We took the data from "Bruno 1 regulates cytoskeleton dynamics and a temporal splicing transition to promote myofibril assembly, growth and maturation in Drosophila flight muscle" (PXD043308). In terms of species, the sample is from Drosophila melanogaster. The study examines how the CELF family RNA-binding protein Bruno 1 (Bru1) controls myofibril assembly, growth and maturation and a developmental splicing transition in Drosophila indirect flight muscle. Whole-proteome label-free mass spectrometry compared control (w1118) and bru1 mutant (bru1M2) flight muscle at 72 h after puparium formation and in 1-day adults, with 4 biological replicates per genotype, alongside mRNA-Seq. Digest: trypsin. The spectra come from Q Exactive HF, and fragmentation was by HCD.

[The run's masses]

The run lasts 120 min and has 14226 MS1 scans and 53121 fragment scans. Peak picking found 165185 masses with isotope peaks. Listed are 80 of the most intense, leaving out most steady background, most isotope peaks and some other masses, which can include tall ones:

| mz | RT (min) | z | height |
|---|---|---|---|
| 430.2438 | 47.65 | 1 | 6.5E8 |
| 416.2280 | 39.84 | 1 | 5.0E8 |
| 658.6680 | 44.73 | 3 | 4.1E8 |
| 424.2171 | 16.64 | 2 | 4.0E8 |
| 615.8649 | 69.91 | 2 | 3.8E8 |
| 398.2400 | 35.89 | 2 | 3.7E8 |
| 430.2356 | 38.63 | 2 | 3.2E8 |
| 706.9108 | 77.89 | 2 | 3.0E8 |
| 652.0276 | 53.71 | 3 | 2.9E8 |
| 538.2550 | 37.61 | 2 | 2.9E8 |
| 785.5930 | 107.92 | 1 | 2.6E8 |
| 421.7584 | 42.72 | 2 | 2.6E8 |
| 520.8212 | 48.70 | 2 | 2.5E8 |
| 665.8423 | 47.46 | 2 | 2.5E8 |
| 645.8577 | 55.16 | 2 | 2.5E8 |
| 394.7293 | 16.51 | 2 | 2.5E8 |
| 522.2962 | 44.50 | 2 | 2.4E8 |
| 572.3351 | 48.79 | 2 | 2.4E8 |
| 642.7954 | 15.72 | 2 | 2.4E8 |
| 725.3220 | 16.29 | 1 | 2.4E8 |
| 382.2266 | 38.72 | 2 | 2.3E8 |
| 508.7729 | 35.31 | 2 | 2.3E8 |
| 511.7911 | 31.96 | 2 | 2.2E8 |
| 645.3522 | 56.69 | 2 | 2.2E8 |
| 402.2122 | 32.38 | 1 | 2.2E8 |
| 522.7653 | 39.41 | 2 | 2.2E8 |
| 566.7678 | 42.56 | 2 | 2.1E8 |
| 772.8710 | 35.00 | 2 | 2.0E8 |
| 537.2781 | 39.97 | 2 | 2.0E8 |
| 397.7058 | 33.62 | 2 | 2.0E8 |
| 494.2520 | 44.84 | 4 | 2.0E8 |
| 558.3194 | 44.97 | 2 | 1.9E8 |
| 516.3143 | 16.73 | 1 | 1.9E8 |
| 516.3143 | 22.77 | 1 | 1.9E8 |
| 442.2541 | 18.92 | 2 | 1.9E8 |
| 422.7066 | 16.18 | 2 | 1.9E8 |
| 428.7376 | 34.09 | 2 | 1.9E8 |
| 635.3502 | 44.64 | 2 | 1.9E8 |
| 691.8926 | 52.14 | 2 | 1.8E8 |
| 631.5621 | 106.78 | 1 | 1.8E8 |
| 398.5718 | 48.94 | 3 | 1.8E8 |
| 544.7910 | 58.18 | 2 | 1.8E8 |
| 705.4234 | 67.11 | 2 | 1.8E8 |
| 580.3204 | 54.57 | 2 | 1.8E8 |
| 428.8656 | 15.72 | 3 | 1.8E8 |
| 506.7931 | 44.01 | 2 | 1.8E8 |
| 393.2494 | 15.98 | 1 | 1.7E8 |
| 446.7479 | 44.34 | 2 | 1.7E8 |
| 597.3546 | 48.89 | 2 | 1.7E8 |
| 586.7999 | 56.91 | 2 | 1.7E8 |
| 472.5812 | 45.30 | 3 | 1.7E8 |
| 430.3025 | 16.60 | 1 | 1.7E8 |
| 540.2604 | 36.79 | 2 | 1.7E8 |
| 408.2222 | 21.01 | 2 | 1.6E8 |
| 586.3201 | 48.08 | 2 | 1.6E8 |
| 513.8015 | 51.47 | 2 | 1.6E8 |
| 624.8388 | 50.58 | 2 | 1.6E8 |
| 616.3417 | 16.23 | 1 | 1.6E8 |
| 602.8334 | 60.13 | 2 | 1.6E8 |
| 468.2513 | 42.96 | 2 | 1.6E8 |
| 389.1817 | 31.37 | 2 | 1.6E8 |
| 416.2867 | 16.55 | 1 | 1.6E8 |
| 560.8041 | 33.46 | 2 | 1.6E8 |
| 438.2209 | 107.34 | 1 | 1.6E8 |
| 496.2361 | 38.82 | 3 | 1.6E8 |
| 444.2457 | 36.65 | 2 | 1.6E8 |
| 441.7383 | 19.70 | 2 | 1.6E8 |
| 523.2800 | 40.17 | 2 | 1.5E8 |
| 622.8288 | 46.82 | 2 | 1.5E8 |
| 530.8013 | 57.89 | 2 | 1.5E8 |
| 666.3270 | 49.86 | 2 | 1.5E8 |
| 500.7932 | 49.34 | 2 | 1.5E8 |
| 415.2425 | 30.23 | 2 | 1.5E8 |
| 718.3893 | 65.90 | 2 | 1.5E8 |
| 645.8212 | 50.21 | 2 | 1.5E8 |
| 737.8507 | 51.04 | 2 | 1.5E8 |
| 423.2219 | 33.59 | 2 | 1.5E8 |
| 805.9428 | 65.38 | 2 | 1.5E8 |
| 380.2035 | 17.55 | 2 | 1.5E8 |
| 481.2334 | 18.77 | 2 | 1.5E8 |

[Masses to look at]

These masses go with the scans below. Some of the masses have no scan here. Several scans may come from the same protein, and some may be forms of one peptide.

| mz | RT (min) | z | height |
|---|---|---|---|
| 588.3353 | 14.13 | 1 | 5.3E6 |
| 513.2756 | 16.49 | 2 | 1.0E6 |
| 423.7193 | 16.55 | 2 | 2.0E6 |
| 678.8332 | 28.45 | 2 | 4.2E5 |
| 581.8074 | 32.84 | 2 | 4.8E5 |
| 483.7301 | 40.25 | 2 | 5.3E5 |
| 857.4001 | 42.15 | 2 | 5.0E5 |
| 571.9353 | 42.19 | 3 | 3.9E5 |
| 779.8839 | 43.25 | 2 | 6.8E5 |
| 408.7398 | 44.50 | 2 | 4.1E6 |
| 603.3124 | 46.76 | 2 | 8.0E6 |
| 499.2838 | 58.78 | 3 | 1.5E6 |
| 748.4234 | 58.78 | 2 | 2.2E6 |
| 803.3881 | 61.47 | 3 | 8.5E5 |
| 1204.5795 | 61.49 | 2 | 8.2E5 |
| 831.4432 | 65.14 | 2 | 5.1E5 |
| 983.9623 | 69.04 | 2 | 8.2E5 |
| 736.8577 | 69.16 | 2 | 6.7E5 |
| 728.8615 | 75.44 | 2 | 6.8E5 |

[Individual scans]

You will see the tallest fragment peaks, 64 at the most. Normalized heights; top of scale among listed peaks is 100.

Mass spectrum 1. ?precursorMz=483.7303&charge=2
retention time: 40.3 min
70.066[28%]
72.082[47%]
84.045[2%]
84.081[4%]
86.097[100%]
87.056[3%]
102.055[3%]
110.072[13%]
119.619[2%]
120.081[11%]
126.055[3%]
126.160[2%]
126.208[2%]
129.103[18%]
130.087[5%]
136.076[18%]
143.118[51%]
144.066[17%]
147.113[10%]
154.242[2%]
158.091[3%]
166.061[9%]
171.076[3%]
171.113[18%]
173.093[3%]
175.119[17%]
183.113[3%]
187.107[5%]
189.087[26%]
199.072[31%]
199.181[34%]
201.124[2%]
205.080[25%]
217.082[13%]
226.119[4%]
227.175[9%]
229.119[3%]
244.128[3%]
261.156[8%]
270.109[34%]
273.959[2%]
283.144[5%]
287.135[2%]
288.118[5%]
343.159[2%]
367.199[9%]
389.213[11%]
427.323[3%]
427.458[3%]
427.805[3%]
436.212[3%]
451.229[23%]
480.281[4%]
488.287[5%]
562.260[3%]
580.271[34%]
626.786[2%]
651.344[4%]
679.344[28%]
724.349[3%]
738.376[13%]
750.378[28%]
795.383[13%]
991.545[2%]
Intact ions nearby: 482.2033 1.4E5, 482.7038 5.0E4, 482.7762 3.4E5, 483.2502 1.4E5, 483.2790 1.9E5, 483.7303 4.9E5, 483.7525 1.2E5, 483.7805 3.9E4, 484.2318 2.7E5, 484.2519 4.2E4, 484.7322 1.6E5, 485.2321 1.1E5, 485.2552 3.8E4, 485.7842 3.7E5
Identified fragments:
* 175.119 = y1 +R
* 451.229 = y3 +FE
* 580.271 = y4 +E
* 679.344 = y5 +V
* 750.378 = y6 +A
* 217.082 = b2 +DT
* 288.118 = b3 +A
* 158.091 = y1-17
* 287.135 = y2-17
* 562.260 = y4-18
* 199.072 = b2-18
* 270.109 = b3-18
* 189.087 = a2
* 72.082 = imm. V
* 84.045 = imm. E-18
* 102.055 = imm. E
* 120.081 = imm. F
Peptide: DTAVEFER, probability 99%
Source protein: Spectrin beta chain (beta-Spec, M9PF16)

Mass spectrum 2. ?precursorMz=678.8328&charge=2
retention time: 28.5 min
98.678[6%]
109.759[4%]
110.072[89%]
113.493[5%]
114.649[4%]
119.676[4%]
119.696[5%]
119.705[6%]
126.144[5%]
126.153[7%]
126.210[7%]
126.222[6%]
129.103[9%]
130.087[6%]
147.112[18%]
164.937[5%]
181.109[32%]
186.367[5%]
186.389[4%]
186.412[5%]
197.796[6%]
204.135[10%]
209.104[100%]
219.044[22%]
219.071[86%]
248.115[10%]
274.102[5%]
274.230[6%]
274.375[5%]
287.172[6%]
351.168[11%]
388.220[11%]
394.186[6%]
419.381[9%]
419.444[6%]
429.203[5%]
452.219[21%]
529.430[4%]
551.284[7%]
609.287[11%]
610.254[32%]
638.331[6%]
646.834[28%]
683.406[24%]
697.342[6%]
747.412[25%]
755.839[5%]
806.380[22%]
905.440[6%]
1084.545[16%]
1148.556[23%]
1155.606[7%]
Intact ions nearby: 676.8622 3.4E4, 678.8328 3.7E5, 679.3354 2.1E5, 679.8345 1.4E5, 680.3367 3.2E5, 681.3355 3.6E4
Identified fragments:
* 147.112 = y1 +K
* 204.135 = y2 +G
* 351.168 = y3 +M(ox)
* 452.219 = y4 +T
* 551.284 = y5 +V
* 747.412 = y7 +PV
* 1148.556 = y12
* 209.104 = b2 +HA
* 394.186 = b5 +GGA
* 610.254 = b7 +TD
* 806.380 = b9 +PV
* 905.440 = b10 +V
* 129.103 = y1-18
* 130.087 = y1-17
* 287.172 = y3-64
* 388.220 = y4-64
* 683.406 = y7-64
* 1155.606 = y13-64
* 248.115 = b3-18
* 181.109 = a2
* 646.834 = p-64^2
* 110.072 = imm. H
Peptide: HAGGATDPVVTM(ox)GK, probability 99%
Source protein: hydroxyacylglutathione hydrolase (CG4365-RC, H1UUD4)

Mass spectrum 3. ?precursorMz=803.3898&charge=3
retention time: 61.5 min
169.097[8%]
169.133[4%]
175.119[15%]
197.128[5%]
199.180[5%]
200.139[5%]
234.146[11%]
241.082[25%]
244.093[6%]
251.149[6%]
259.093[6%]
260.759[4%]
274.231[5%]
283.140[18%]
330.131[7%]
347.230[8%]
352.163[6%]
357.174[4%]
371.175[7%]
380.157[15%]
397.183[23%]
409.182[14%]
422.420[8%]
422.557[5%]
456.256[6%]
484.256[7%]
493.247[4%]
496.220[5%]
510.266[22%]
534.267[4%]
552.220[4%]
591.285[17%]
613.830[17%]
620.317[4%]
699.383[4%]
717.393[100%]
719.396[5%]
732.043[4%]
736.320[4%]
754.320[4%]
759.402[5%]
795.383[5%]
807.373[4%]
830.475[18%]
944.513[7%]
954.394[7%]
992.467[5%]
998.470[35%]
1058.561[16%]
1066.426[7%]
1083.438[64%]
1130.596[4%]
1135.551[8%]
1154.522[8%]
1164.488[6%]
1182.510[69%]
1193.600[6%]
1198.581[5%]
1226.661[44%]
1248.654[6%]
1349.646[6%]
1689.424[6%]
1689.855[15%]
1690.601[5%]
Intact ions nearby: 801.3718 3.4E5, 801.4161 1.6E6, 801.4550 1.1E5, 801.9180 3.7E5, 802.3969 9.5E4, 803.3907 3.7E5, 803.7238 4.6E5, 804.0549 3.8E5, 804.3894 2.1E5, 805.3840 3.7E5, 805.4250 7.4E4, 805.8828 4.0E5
Identified fragments:
* 234.146 = y2 +SK
* 347.230 = y3 +L
* 717.393 = y6 +PSW
* 830.475 = y7 +L
* 944.513 = y8 +N
* 1058.561 = y9 +N
* 1226.661 = y11 +PA
* 613.830 = y11^2
* 259.093 = b2 +(ac)-SE
* 330.131 = b3 +A
* 954.394 = b9
* 1083.438 = b10 +E
* 1182.510 = b11 +V
* 699.383 = y6-18
* 241.082 = b2-18
* 1066.426 = b10-17
* 1164.488 = b11-18
* 169.097 = internal PA
* 169.133 = internal VP-28
* 197.128 = internal VP
* 244.093 = internal NE
* 283.140 = internal PAN
* 371.175 = internal PSW
* 397.183 = internal PANN
* 484.256 = internal LPSW
* 510.266 = internal PANNL
Peptide: (ac)-SEATTNGHNEVPANNLPSWLSK, probability 99%
Source protein: IP12379p (Q29QT8)

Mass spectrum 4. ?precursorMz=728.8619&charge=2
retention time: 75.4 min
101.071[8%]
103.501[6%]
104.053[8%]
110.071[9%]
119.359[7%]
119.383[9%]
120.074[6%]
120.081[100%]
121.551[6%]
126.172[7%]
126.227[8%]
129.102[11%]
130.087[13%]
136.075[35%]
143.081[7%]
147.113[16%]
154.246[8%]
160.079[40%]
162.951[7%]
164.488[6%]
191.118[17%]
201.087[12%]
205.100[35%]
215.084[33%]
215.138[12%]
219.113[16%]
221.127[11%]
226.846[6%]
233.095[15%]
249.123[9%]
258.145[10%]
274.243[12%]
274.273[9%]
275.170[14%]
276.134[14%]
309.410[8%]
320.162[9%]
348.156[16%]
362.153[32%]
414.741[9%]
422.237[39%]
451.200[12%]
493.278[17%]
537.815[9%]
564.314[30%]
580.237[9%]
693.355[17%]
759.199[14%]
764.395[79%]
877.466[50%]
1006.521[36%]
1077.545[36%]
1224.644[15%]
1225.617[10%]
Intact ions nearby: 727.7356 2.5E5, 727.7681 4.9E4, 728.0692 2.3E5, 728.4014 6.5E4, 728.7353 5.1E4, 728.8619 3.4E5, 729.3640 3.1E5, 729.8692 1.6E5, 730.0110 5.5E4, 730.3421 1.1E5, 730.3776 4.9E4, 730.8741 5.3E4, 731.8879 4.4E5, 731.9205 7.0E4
Identified fragments:
* 147.113 = y1 +K
* 275.170 = y2 +Q
* 422.237 = y3 +F
* 493.278 = y4 +A
* 564.314 = y5 +A
* 693.355 = y6 +E
* 764.395 = y7 +A
* 877.466 = y8 +I
* 1006.521 = y9 +E
* 1077.545 = y10 +A
* 1224.644 = y11 +F
* 233.095 = b2 +MT
* 451.200 = b4 +FA
* 580.237 = b5 +E
* 129.102 = y1-18
* 130.087 = y1-17
* 258.145 = y2-17
* 215.084 = b2-18
* 362.153 = b3-18
* 205.100 = a2
* 143.081 = internal AA
* 191.118 = internal FA-28
* 201.087 = internal AE
* 219.113 = internal FA
* 221.127 = internal TF-28
* 249.123 = internal TF
* 276.134 = internal FQ
* 320.162 = internal TFA
* 348.156 = internal FAE
* 101.071 = imm. Q
* 104.053 = imm. M
* 120.081 = imm. F
Peptide: MTFAEIAEAAFQK, probability 99%
Source protein: Proton-coupled amino acid transporter-like protein pathetic (path, Q9VT04)

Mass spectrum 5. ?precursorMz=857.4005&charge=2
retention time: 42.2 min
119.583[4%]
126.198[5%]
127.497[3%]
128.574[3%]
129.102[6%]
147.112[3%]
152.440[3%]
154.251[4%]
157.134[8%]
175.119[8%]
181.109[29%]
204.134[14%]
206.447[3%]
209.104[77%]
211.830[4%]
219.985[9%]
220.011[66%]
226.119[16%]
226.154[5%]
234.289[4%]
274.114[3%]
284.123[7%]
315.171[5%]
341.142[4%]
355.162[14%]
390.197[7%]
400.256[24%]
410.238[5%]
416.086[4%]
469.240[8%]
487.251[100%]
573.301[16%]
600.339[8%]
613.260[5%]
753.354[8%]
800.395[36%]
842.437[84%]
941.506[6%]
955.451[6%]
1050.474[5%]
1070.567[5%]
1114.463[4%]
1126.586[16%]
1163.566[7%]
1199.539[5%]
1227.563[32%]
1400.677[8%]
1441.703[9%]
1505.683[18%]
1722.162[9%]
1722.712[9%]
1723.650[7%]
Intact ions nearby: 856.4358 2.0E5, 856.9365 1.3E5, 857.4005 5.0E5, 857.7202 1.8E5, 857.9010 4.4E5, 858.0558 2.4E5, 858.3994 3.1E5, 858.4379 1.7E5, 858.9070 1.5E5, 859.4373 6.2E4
Identified fragments:
* 147.112 = y1 +K
* 204.134 = y2 +G
* 390.197 = y4 +GE
* 487.251 = y5 +P
* 600.339 = y6 +L
* 1505.683 = y13
* 753.354 = y13^2
* 209.104 = b2 +HA
* 1114.463 = b9
* 1227.563 = b10 +L
* 129.102 = y1-18
* 315.171 = y3-18
* 469.240 = y5-18
* 1441.703 = y13-64
* 181.109 = a2
* 226.119 = internal PQ
* 284.123 = internal PGE
* 355.162 = internal PQE
Peptide: HAPQEM(ox)EQFLPGEGK, probability 90%
Source protein: Proton-coupled amino acid transporter-like protein pathetic (path, Q9VT04)

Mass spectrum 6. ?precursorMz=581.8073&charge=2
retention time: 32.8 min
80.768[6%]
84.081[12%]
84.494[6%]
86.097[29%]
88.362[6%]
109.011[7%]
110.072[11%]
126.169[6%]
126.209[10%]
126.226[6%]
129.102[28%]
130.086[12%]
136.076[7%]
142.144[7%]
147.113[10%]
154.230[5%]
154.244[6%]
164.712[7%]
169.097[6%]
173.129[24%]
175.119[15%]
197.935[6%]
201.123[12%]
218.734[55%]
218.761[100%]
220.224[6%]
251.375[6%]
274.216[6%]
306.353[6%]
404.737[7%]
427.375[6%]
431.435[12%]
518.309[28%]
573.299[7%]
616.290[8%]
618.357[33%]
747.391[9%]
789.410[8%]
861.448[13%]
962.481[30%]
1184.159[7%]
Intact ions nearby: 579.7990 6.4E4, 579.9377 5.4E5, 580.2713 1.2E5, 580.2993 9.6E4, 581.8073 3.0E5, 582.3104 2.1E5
Identified fragments:
* 175.119 = y1 +R
* 618.357 = y5
* 747.391 = y6 +E
* 861.448 = y7 +N
* 962.481 = y8 +T
* 201.123 = b2 +VT
* 173.129 = a2
* 573.299 = p-17^2
* 86.097 = imm. L/I
Peptide: VTTNETITQR, probability 99%
Source protein: Relative of woc, isoform C (row, A0A0B4KER0)

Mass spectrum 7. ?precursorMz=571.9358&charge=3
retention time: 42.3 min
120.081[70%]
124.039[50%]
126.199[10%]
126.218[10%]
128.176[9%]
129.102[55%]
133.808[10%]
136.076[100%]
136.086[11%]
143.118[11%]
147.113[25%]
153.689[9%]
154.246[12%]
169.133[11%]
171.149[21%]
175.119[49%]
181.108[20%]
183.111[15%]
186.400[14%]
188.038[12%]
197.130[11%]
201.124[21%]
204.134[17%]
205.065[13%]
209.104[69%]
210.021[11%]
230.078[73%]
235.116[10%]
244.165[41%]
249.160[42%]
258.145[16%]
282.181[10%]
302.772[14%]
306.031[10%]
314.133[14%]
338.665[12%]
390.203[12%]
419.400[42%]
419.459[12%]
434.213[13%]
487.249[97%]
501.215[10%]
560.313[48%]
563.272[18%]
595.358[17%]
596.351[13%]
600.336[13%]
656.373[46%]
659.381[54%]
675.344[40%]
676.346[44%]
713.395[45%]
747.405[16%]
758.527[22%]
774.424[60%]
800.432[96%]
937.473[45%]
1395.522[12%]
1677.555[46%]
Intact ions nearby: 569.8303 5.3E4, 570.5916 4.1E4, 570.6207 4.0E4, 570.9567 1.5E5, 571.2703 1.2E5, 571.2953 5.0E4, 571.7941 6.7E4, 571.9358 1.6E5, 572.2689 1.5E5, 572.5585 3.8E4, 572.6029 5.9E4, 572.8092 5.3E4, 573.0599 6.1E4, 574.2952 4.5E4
Same neutral mass as scan 5, at another charge and at about the same time. Recurring here: scan 5's b2, y1, y2, y4, y5 and y6.
Identified fragments:
* 147.113 = y1 +K
* 204.134 = y2 +G
* 390.203 = y4 +GE
* 487.249 = y5 +P
* 600.336 = y6 +L
* 747.405 = y7 +F
* 209.104 = b2 +HA
* 434.213 = b4 +PQ
* 129.102 = y1-18
* 181.108 = a2
* 120.081 = imm. F
Peptide: HAPQEM(ox)EQFLPGEGK, probability 99%
Source protein: Proton-coupled amino acid transporter-like protein pathetic (path, Q9VT04)

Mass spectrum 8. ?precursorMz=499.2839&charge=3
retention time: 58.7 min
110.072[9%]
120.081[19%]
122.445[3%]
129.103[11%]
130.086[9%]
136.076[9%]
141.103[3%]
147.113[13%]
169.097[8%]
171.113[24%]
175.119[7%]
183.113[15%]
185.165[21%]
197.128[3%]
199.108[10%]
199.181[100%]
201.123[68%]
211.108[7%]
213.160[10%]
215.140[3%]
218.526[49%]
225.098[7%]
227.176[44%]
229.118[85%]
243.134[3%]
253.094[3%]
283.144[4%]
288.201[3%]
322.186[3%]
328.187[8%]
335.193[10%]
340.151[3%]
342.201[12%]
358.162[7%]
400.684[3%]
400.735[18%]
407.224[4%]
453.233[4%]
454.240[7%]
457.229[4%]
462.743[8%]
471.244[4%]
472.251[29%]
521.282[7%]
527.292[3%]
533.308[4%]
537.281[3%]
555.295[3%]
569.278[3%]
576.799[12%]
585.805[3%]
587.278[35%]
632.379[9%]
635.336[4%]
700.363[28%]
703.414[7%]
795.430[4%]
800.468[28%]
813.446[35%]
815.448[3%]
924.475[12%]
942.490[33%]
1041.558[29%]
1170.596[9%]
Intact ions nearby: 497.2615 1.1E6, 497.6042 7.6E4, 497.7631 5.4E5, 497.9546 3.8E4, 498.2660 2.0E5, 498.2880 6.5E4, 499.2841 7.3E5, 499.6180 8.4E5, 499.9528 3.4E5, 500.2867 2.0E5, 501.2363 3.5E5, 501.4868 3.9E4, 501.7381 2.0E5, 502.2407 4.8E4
Identified fragments:
* 147.113 = y1 +K
* 335.193 = y3 +ST
* 472.251 = y4 +H
* 587.278 = y5 +D
* 700.363 = y6 +I
* 813.446 = y7 +L
* 407.224 = y7^2
* 942.490 = y8 +E
* 1041.558 = y9 +V
* 521.282 = y9^2
* 1170.596 = y10 +E
* 585.805 = y10^2
* 635.336 = y11^2 +V
* 227.176 = b2 +LL
* 129.103 = y1-18
* 130.086 = y1-17
* 454.240 = y4-18
* 795.430 = y7-18
* 924.475 = y8-18
* 462.743 = y8-18^2
* 576.799 = y10-18^2
* 199.181 = a2
* 185.165 = internal LV-28
* 201.123 = internal VE-28
* 211.108 = internal VE-18
* 213.160 = internal LV
* 215.140 = internal EL-28
* 225.098 = internal HS
* 229.118 = internal VE
* 243.134 = internal EL
* 253.094 = internal DH
* 328.187 = internal VEV
* 340.151 = internal EVE-18
* 342.201 = internal LVE
* 358.162 = internal EVE
* 457.229 = internal VEVE
* 471.244 = internal EVEL
* 110.072 = imm. H
Peptide: LLVEVELIDHSTK, probability 99%
Source protein: IP12379p (Q29QT8)

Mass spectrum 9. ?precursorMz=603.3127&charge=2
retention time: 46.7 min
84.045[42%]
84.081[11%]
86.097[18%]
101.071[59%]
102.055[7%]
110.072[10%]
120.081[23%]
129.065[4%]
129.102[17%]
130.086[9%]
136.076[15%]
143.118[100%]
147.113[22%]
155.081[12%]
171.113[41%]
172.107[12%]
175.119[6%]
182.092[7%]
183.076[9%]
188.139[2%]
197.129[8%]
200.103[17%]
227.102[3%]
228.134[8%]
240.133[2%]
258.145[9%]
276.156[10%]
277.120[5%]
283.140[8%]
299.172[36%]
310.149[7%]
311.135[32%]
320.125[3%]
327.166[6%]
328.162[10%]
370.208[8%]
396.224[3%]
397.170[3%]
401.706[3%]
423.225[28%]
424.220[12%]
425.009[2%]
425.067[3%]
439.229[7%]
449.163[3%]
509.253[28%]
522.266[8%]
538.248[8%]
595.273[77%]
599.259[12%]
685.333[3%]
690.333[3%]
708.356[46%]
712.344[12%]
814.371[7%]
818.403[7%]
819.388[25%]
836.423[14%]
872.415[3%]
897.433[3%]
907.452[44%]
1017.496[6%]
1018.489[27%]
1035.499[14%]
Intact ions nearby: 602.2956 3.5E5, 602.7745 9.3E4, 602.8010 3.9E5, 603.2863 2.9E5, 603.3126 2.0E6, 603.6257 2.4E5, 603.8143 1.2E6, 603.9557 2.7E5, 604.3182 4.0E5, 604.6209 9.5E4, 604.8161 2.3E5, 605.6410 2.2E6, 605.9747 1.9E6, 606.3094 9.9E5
Identified fragments:
* 147.113 = y1 +K
* 276.156 = y2 +E
* 423.225 = y3 +F
* 538.248 = y4 +D
* 595.273 = y5 +G
* 708.356 = y6 +I
* 836.423 = y7 +Q
* 907.452 = y8 +A
* 171.113 = b2 +AV
* 299.172 = b3 +Q
* 370.208 = b4 +A
* 129.102 = y1-18
* 130.086 = y1-17
* 258.145 = y2-18
* 818.403 = y7-18
* 819.388 = y7-17
* 1017.496 = y9-18
* 1018.489 = y9-17
* 509.253 = y9-18^2
* 143.118 = a2
* 172.107 = internal QA-28
* 200.103 = internal QA
* 228.134 = internal VQ
* 277.120 = internal FE
* 320.125 = internal GDF
* 328.162 = internal QAQ
* 449.163 = internal GDFE
* 84.045 = imm. E-18
* 84.081 = imm. K-17
* 86.097 = imm. L/I
* 101.071 = imm. Q
* 102.055 = imm. E
* 120.081 = imm. F
Peptide: AVQAQIGDFEK, probability 99%
Source protein: IP12379p (Q29QT8)

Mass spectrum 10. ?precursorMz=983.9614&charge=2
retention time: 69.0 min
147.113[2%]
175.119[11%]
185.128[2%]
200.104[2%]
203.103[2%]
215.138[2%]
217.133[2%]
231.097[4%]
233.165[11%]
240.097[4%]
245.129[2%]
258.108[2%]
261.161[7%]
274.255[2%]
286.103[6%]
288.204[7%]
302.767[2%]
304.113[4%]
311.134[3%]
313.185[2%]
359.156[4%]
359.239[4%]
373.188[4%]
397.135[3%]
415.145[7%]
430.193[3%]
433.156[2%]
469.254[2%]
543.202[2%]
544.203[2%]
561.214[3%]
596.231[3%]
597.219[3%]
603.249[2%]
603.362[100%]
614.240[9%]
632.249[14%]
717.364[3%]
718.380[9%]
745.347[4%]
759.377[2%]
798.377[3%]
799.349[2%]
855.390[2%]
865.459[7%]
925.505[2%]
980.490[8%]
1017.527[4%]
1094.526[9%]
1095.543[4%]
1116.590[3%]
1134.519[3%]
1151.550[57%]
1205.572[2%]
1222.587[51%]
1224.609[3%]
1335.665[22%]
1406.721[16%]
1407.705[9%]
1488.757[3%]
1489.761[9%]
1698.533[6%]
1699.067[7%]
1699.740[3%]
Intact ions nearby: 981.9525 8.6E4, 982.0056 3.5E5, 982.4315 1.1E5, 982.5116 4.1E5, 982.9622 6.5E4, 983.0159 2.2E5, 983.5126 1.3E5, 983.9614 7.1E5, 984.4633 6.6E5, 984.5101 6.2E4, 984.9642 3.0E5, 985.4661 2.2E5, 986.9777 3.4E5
Identified fragments:
* 175.119 = y1 +R
* 288.204 = y2 +L
* 359.239 = y3 +A
* 603.362 = y5 +PF
* 718.380 = y6 +D
* 865.459 = y7 +F
* 980.490 = y8 +D
* 1094.526 = y9 +N
* 1151.550 = y10 +G
* 1222.587 = y11 +A
* 1335.665 = y12 +L
* 1406.721 = y13 +A
* 304.113 = b3 +SDT
* 433.156 = b4 +E
* 561.214 = b5 +Q
* 632.249 = b6 +A
* 745.347 = b7 +L
* 1134.519 = y10-17
* 1205.572 = y11-17
* 759.377 = y14-17^2
* 286.103 = b3-18
* 415.145 = b4-18
* 543.202 = b5-18
* 614.240 = b6-18
* 798.377 = b8-18
* 799.349 = b8-17
* 855.390 = b9-18
* 185.128 = internal AL
* 200.104 = internal QA
* 203.103 = internal TE-28
* 217.133 = internal PF-28
* 231.097 = internal TE
* 240.097 = internal EQ-18
* 245.129 = internal PF
* 258.108 = internal EQ
* 313.185 = internal QAL
* 359.156 = internal TEQ
* 430.193 = internal TEQA
Peptide: SDTEQALAGNDFDPFALR, probability 99%
Source protein: Proton-coupled amino acid transporter-like protein pathetic (path, Q9VT04)

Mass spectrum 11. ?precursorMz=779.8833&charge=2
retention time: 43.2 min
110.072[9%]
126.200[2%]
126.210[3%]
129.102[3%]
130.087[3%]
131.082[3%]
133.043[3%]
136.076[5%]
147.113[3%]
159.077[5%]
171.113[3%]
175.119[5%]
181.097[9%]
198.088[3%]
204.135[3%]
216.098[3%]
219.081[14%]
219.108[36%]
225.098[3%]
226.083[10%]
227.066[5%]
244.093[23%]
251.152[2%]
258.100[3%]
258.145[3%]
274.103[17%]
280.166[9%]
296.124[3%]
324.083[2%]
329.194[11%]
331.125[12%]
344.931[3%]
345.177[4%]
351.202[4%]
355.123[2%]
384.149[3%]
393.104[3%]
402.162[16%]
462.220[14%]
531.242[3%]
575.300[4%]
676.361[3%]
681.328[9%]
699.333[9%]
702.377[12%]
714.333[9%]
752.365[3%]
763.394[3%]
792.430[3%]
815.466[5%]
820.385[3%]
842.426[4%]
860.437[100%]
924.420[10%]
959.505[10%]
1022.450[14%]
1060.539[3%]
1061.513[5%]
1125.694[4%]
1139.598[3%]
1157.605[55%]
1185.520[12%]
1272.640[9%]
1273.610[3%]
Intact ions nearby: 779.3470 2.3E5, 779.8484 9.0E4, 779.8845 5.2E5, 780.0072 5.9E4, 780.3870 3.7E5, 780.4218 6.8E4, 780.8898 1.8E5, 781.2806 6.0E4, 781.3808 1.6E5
Identified fragments:
* 147.113 = y1 +K
* 462.220 = y4 +GEE
* 575.300 = y5 +I
* 676.361 = y6 +T
* 763.394 = y7 +S
* 860.437 = y8 +P
* 959.505 = y9 +V
* 1060.539 = y10 +T
* 1157.605 = y11 +P
* 1272.640 = y12 +D
* 159.077 = b2 +AS
* 402.162 = b4 +QD
* 699.333 = b7 +PTV
* 129.102 = y1-18
* 130.087 = y1-17
* 258.145 = y2-18
* 842.426 = y8-18
* 1139.598 = y11-18
* 384.149 = b4-18
* 681.328 = b7-18
* 131.082 = a2
* 171.113 = internal IG
* 198.088 = internal SQ-18
* 216.098 = internal SQ
* 244.093 = internal QD
* 331.125 = internal SQD
Peptide: ASQDPTVPSTIGEEK, probability 99%
Source protein: hydroxyacylglutathione hydrolase (CG4365-RC, H1UUD4)

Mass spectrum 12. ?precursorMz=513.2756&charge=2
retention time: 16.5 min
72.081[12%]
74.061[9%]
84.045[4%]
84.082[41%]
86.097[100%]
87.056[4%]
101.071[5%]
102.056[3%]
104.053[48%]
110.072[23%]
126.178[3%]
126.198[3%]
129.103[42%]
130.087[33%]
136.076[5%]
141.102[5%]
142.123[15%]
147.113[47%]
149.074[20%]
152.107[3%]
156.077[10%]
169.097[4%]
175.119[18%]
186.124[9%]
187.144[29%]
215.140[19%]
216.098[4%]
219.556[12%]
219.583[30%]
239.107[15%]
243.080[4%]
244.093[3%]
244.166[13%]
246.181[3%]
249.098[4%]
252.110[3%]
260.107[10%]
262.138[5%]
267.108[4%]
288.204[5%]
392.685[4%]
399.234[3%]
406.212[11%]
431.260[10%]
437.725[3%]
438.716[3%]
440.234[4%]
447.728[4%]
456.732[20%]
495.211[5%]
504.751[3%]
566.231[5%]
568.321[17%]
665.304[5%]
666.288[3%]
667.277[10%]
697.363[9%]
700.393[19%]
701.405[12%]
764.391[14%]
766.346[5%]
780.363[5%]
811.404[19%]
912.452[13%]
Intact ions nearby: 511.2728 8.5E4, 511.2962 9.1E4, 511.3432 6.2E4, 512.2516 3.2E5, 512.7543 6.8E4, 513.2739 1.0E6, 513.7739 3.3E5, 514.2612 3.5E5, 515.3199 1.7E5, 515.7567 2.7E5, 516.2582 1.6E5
Identified fragments:
* 147.113 = y1 +K
* 246.181 = y2 +V
* 431.260 = y4 +NA
* 568.321 = y5 +H
* 697.363 = y6 +E
* 811.404 = y7 +N
* 406.212 = y7^2
* 912.452 = y8 +T
* 456.732 = y8^2
* 215.140 = b2 +IT
* 780.363 = b7
* 129.103 = y1-18
* 130.087 = y1-17
* 447.728 = y8-18^2
* 187.144 = a2
* 216.098 = internal TN
* 244.093 = internal NE
* 249.098 = internal EH-18
* 252.110 = internal HN
* 267.108 = internal EH
* 72.081 = imm. V
* 74.061 = imm. T
* 84.045 = imm. E-18
* 84.082 = imm. K-17
* 86.097 = imm. L/I
* 87.056 = imm. N
* 102.056 = imm. E
* 110.072 = imm. H
Peptide: ITNEHNAVK, probability 90%
Source protein: Relative of woc, isoform C (row, A0A0B4KER0)

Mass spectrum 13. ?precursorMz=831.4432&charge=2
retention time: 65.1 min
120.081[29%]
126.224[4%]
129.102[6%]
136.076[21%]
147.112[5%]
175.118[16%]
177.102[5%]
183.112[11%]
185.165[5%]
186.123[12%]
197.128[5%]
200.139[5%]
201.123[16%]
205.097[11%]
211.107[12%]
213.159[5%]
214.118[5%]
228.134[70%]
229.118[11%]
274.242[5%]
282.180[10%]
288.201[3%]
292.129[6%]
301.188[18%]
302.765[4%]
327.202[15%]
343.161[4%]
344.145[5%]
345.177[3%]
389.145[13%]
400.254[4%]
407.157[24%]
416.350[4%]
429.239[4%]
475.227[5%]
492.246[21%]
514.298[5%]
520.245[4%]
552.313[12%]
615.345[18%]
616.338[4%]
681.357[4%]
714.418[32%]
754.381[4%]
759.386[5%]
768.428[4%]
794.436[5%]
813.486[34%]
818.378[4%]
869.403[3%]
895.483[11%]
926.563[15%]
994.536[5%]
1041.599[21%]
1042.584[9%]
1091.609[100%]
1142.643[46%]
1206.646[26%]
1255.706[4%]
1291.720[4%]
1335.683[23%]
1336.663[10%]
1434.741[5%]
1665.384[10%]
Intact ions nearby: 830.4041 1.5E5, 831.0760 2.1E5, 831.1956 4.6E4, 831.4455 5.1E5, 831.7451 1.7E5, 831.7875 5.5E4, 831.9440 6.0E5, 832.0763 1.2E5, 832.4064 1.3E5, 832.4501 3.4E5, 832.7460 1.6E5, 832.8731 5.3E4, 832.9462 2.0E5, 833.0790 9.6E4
Identified fragments:
* 147.112 = y1 +K
* 301.188 = y3 +GP
* 400.254 = y4 +V
* 514.298 = y5 +N
* 615.345 = y6 +T
* 714.418 = y7 +V
* 813.486 = y8 +V
* 926.563 = y9 +L
* 1041.599 = y10 +D
* 1142.643 = y11 +T
* 1255.706 = y12 +I
* 205.097 = b2 +FG
* 292.129 = b3 +S
* 407.157 = b4 +D
* 520.245 = b5 +I
* 129.102 = y1-18
* 389.145 = b4-18
* 177.102 = a2
* 492.246 = a5
* 120.081 = imm. F
Peptide: FGSDITDLVVTNVGPK, probability 99%
Source protein: Gp150, isoform D (Gp150, Q8MLT4)

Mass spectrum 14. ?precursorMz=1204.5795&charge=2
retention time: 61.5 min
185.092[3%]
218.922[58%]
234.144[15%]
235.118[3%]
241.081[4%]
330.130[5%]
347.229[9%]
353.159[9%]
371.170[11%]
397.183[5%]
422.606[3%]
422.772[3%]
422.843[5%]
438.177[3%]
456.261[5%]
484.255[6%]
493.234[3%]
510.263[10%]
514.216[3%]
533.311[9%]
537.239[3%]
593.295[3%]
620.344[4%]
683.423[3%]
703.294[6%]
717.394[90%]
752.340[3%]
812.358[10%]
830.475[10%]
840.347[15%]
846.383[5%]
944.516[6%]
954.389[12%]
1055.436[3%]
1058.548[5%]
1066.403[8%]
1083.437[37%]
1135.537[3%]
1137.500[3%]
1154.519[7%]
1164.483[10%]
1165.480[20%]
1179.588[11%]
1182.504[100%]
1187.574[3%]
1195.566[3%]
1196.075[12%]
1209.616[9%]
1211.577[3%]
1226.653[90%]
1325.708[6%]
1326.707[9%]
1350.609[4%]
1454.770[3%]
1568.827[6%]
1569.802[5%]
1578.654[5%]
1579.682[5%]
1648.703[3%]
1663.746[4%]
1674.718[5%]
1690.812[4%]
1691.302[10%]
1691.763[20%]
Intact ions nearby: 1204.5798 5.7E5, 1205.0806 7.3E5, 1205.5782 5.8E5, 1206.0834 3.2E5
The same neutral mass as scan 3, at another charge and at about the same time. The peaks in common include that scan's b11, y2, y3, y6, y7, y8, y9 and y11.
Identified fragments:
* 234.144 = y2 +SK
* 347.229 = y3 +L
* 533.311 = y4 +W
* 620.344 = y5 +S
* 717.394 = y6 +P
* 830.475 = y7 +L
* 944.516 = y8 +N
* 1058.548 = y9 +N
* 1226.653 = y11 +PA
* 1325.708 = y12 +V
* 1454.770 = y13 +E
* 1568.827 = y14 +N
* 330.130 = b3 +(ac)-SEA
* 703.294 = b7
* 840.347 = b8 +H
* 954.389 = b9 +N
* 1083.437 = b10 +E
* 1182.504 = b11 +V
* 1350.609 = b13 +PA
* 1578.654 = b15 +NN
* 1691.763 = b16 +L
* 846.383 = b16^2
* 1209.616 = y11-17
* 241.081 = b2-18
* 514.216 = b5-18
* 1066.403 = b10-17
* 1164.483 = b11-18
* 1165.480 = b11-17
* 1674.718 = b16-17
* 812.358 = a8
* 1055.436 = a10
* 1195.566 = p-18^2
* 1196.075 = p-17^2
* 185.092 = internal PS
* 353.159 = internal PSW-18
* 371.170 = internal PSW
* 397.183 = internal PANN
* 484.255 = internal LPSW
Peptide: (ac)-SEATTNGHNEVPANNLPSWLSK, probability 99%
Source protein: IP12379p (Q29QT8)

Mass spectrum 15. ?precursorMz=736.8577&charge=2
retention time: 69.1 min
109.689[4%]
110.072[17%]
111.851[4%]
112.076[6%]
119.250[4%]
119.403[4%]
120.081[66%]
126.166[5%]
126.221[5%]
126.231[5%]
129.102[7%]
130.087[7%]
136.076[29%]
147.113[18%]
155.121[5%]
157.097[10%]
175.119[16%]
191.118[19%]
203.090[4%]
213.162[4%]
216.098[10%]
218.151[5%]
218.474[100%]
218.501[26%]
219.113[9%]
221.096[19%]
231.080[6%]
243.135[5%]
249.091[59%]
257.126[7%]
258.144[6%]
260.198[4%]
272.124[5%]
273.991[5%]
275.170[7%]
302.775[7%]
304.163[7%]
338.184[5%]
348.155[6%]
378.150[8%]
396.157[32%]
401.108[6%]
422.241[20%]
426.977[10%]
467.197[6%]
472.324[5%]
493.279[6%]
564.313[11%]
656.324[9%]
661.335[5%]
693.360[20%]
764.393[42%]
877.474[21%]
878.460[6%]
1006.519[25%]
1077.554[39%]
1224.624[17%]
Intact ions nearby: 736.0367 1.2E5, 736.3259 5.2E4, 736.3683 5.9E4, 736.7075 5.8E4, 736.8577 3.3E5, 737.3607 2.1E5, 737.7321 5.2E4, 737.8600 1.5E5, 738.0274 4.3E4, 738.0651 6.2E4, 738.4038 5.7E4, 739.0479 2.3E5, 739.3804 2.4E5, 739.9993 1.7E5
Relative to scan 4, the neutral mass is about 15.99 Da heavier. The peaks in common include scan 4's y4, y5, y6, y7, y8, y9, y10 and y11. Shifted by that mass: that scan's b2 to 249.091, b4 to 467.197.
Identified fragments:
* 147.113 = y1 +K
* 275.170 = y2 +Q
* 422.241 = y3 +F
* 493.279 = y4 +A
* 564.313 = y5 +A
* 693.360 = y6 +E
* 764.393 = y7 +A
* 877.474 = y8 +I
* 1006.519 = y9 +E
* 1077.554 = y10 +A
* 1224.624 = y11 +F
* 249.091 = b2 +M(ox)T
* 396.157 = b3 +F
* 467.197 = b4 +A
* 129.102 = y1-18
* 130.087 = y1-17
* 258.144 = y2-17
* 231.080 = b2-18
* 378.150 = b3-18
* 221.096 = a2
* 191.118 = internal FA-28
* 219.113 = internal FA
* 243.135 = internal EI
* 272.124 = internal AEA
* 348.155 = internal FAE
* 120.081 = imm. F
Peptide: M(ox)TFAEIAEAAFQK, probability 99%
Source protein: Proton-coupled amino acid transporter-like protein pathetic (path, Q9VT04)

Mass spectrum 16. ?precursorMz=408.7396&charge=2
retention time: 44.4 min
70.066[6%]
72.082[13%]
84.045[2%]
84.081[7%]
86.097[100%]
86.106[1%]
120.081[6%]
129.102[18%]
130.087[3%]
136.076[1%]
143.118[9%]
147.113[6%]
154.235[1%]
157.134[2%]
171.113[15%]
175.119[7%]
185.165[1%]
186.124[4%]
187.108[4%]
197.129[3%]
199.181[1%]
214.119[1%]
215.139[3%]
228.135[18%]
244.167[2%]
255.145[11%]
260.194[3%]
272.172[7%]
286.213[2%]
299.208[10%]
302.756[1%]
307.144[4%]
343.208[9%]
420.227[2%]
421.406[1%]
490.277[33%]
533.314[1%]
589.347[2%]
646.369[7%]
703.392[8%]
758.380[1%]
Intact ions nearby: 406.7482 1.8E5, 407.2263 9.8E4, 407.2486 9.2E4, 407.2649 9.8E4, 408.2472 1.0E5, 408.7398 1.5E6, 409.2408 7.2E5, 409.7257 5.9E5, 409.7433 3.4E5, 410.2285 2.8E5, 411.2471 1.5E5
Identified fragments:
* 175.119 = y1 +R
* 272.172 = y2 +P
* 343.208 = y3 +A
* 490.277 = y4 +F
* 589.347 = y5 +V
* 646.369 = y6 +G
* 703.392 = y7 +G
* 171.113 = b2 +LG
* 228.135 = b3 +G
* 255.145 = y2-17
* 143.118 = a2
* 214.119 = internal GGV
* 70.066 = imm. P
* 72.082 = imm. V
* 86.097 = imm. L/I
* 120.081 = imm. F
Peptide: LGGVFAPR, probability 90%
Source protein: Small ribosomal subunit protein eS4 (RpS4, P41042)

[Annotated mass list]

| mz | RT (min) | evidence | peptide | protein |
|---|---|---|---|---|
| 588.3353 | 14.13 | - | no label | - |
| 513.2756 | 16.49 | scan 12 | ITNEHNAVK | row |
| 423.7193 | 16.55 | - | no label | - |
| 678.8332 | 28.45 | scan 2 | HAGGATDPVVTM(ox)GK | hydroxyacylglutathione hydrolase (H1UUD4) |
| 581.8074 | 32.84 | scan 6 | VTTNETITQR | row |
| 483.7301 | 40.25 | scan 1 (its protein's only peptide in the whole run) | DTAVEFER | beta-Spec (rests on one peptide) |
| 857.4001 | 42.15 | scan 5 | HAPQEM(ox)EQFLPGEGK | path |
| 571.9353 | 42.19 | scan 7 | HAPQEM(ox)EQFLPGEGK | path |
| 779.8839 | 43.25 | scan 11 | ASQDPTVPSTIGEEK | hydroxyacylglutathione hydrolase (H1UUD4) |
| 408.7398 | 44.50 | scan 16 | LGGVFAPR | RpS4 |
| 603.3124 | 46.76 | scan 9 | AVQAQIGDFEK | IP12379p (Q29QT8) |
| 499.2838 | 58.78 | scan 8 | LLVEVELIDHSTK | IP12379p (Q29QT8) |
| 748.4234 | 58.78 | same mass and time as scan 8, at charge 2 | LLVEVELIDHSTK | IP12379p (Q29QT8) |
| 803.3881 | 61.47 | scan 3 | (ac)-SEATTNGHNEVPANNLPSWLSK | IP12379p (Q29QT8) |
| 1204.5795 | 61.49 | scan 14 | (ac)-SEATTNGHNEVPANNLPSWLSK | IP12379p (Q29QT8) |
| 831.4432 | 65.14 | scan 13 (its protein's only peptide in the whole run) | FGSDITDLVVTNVGPK | Gp150 (rests on one peptide) |
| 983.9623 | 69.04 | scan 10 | SDTEQALAGNDFDPFALR | path |
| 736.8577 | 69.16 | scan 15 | M(ox)TFAEIAEAAFQK | path |
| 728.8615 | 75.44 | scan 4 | MTFAEIAEAAFQK | path |

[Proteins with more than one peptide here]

- Scans 2 and 11: 2 peptides of hydroxyacylglutathione hydrolase (CG4365-RC, H1UUD4). These scans cover residues 307-321 and 337-350 of its 360 residues.
- Scans 3, 8, 9 and 14: 3 peptides of IP12379p (Q29QT8). These scans cover residues 4-25, 31-41 and 64-76 of its 419 residues.
- Scans 4, 5, 7, 10 and 15: 3 peptides of Proton-coupled amino acid transporter-like protein pathetic (path, Q9VT04). These scans cover residues 11-25, 35-52 and 125-137 of its 471 residues.
- Scans 6 and 12: 2 peptides of Relative of woc, isoform C (row, A0A0B4KER0). These scans cover residues 31-39 and 559-568 of its 1301 residues.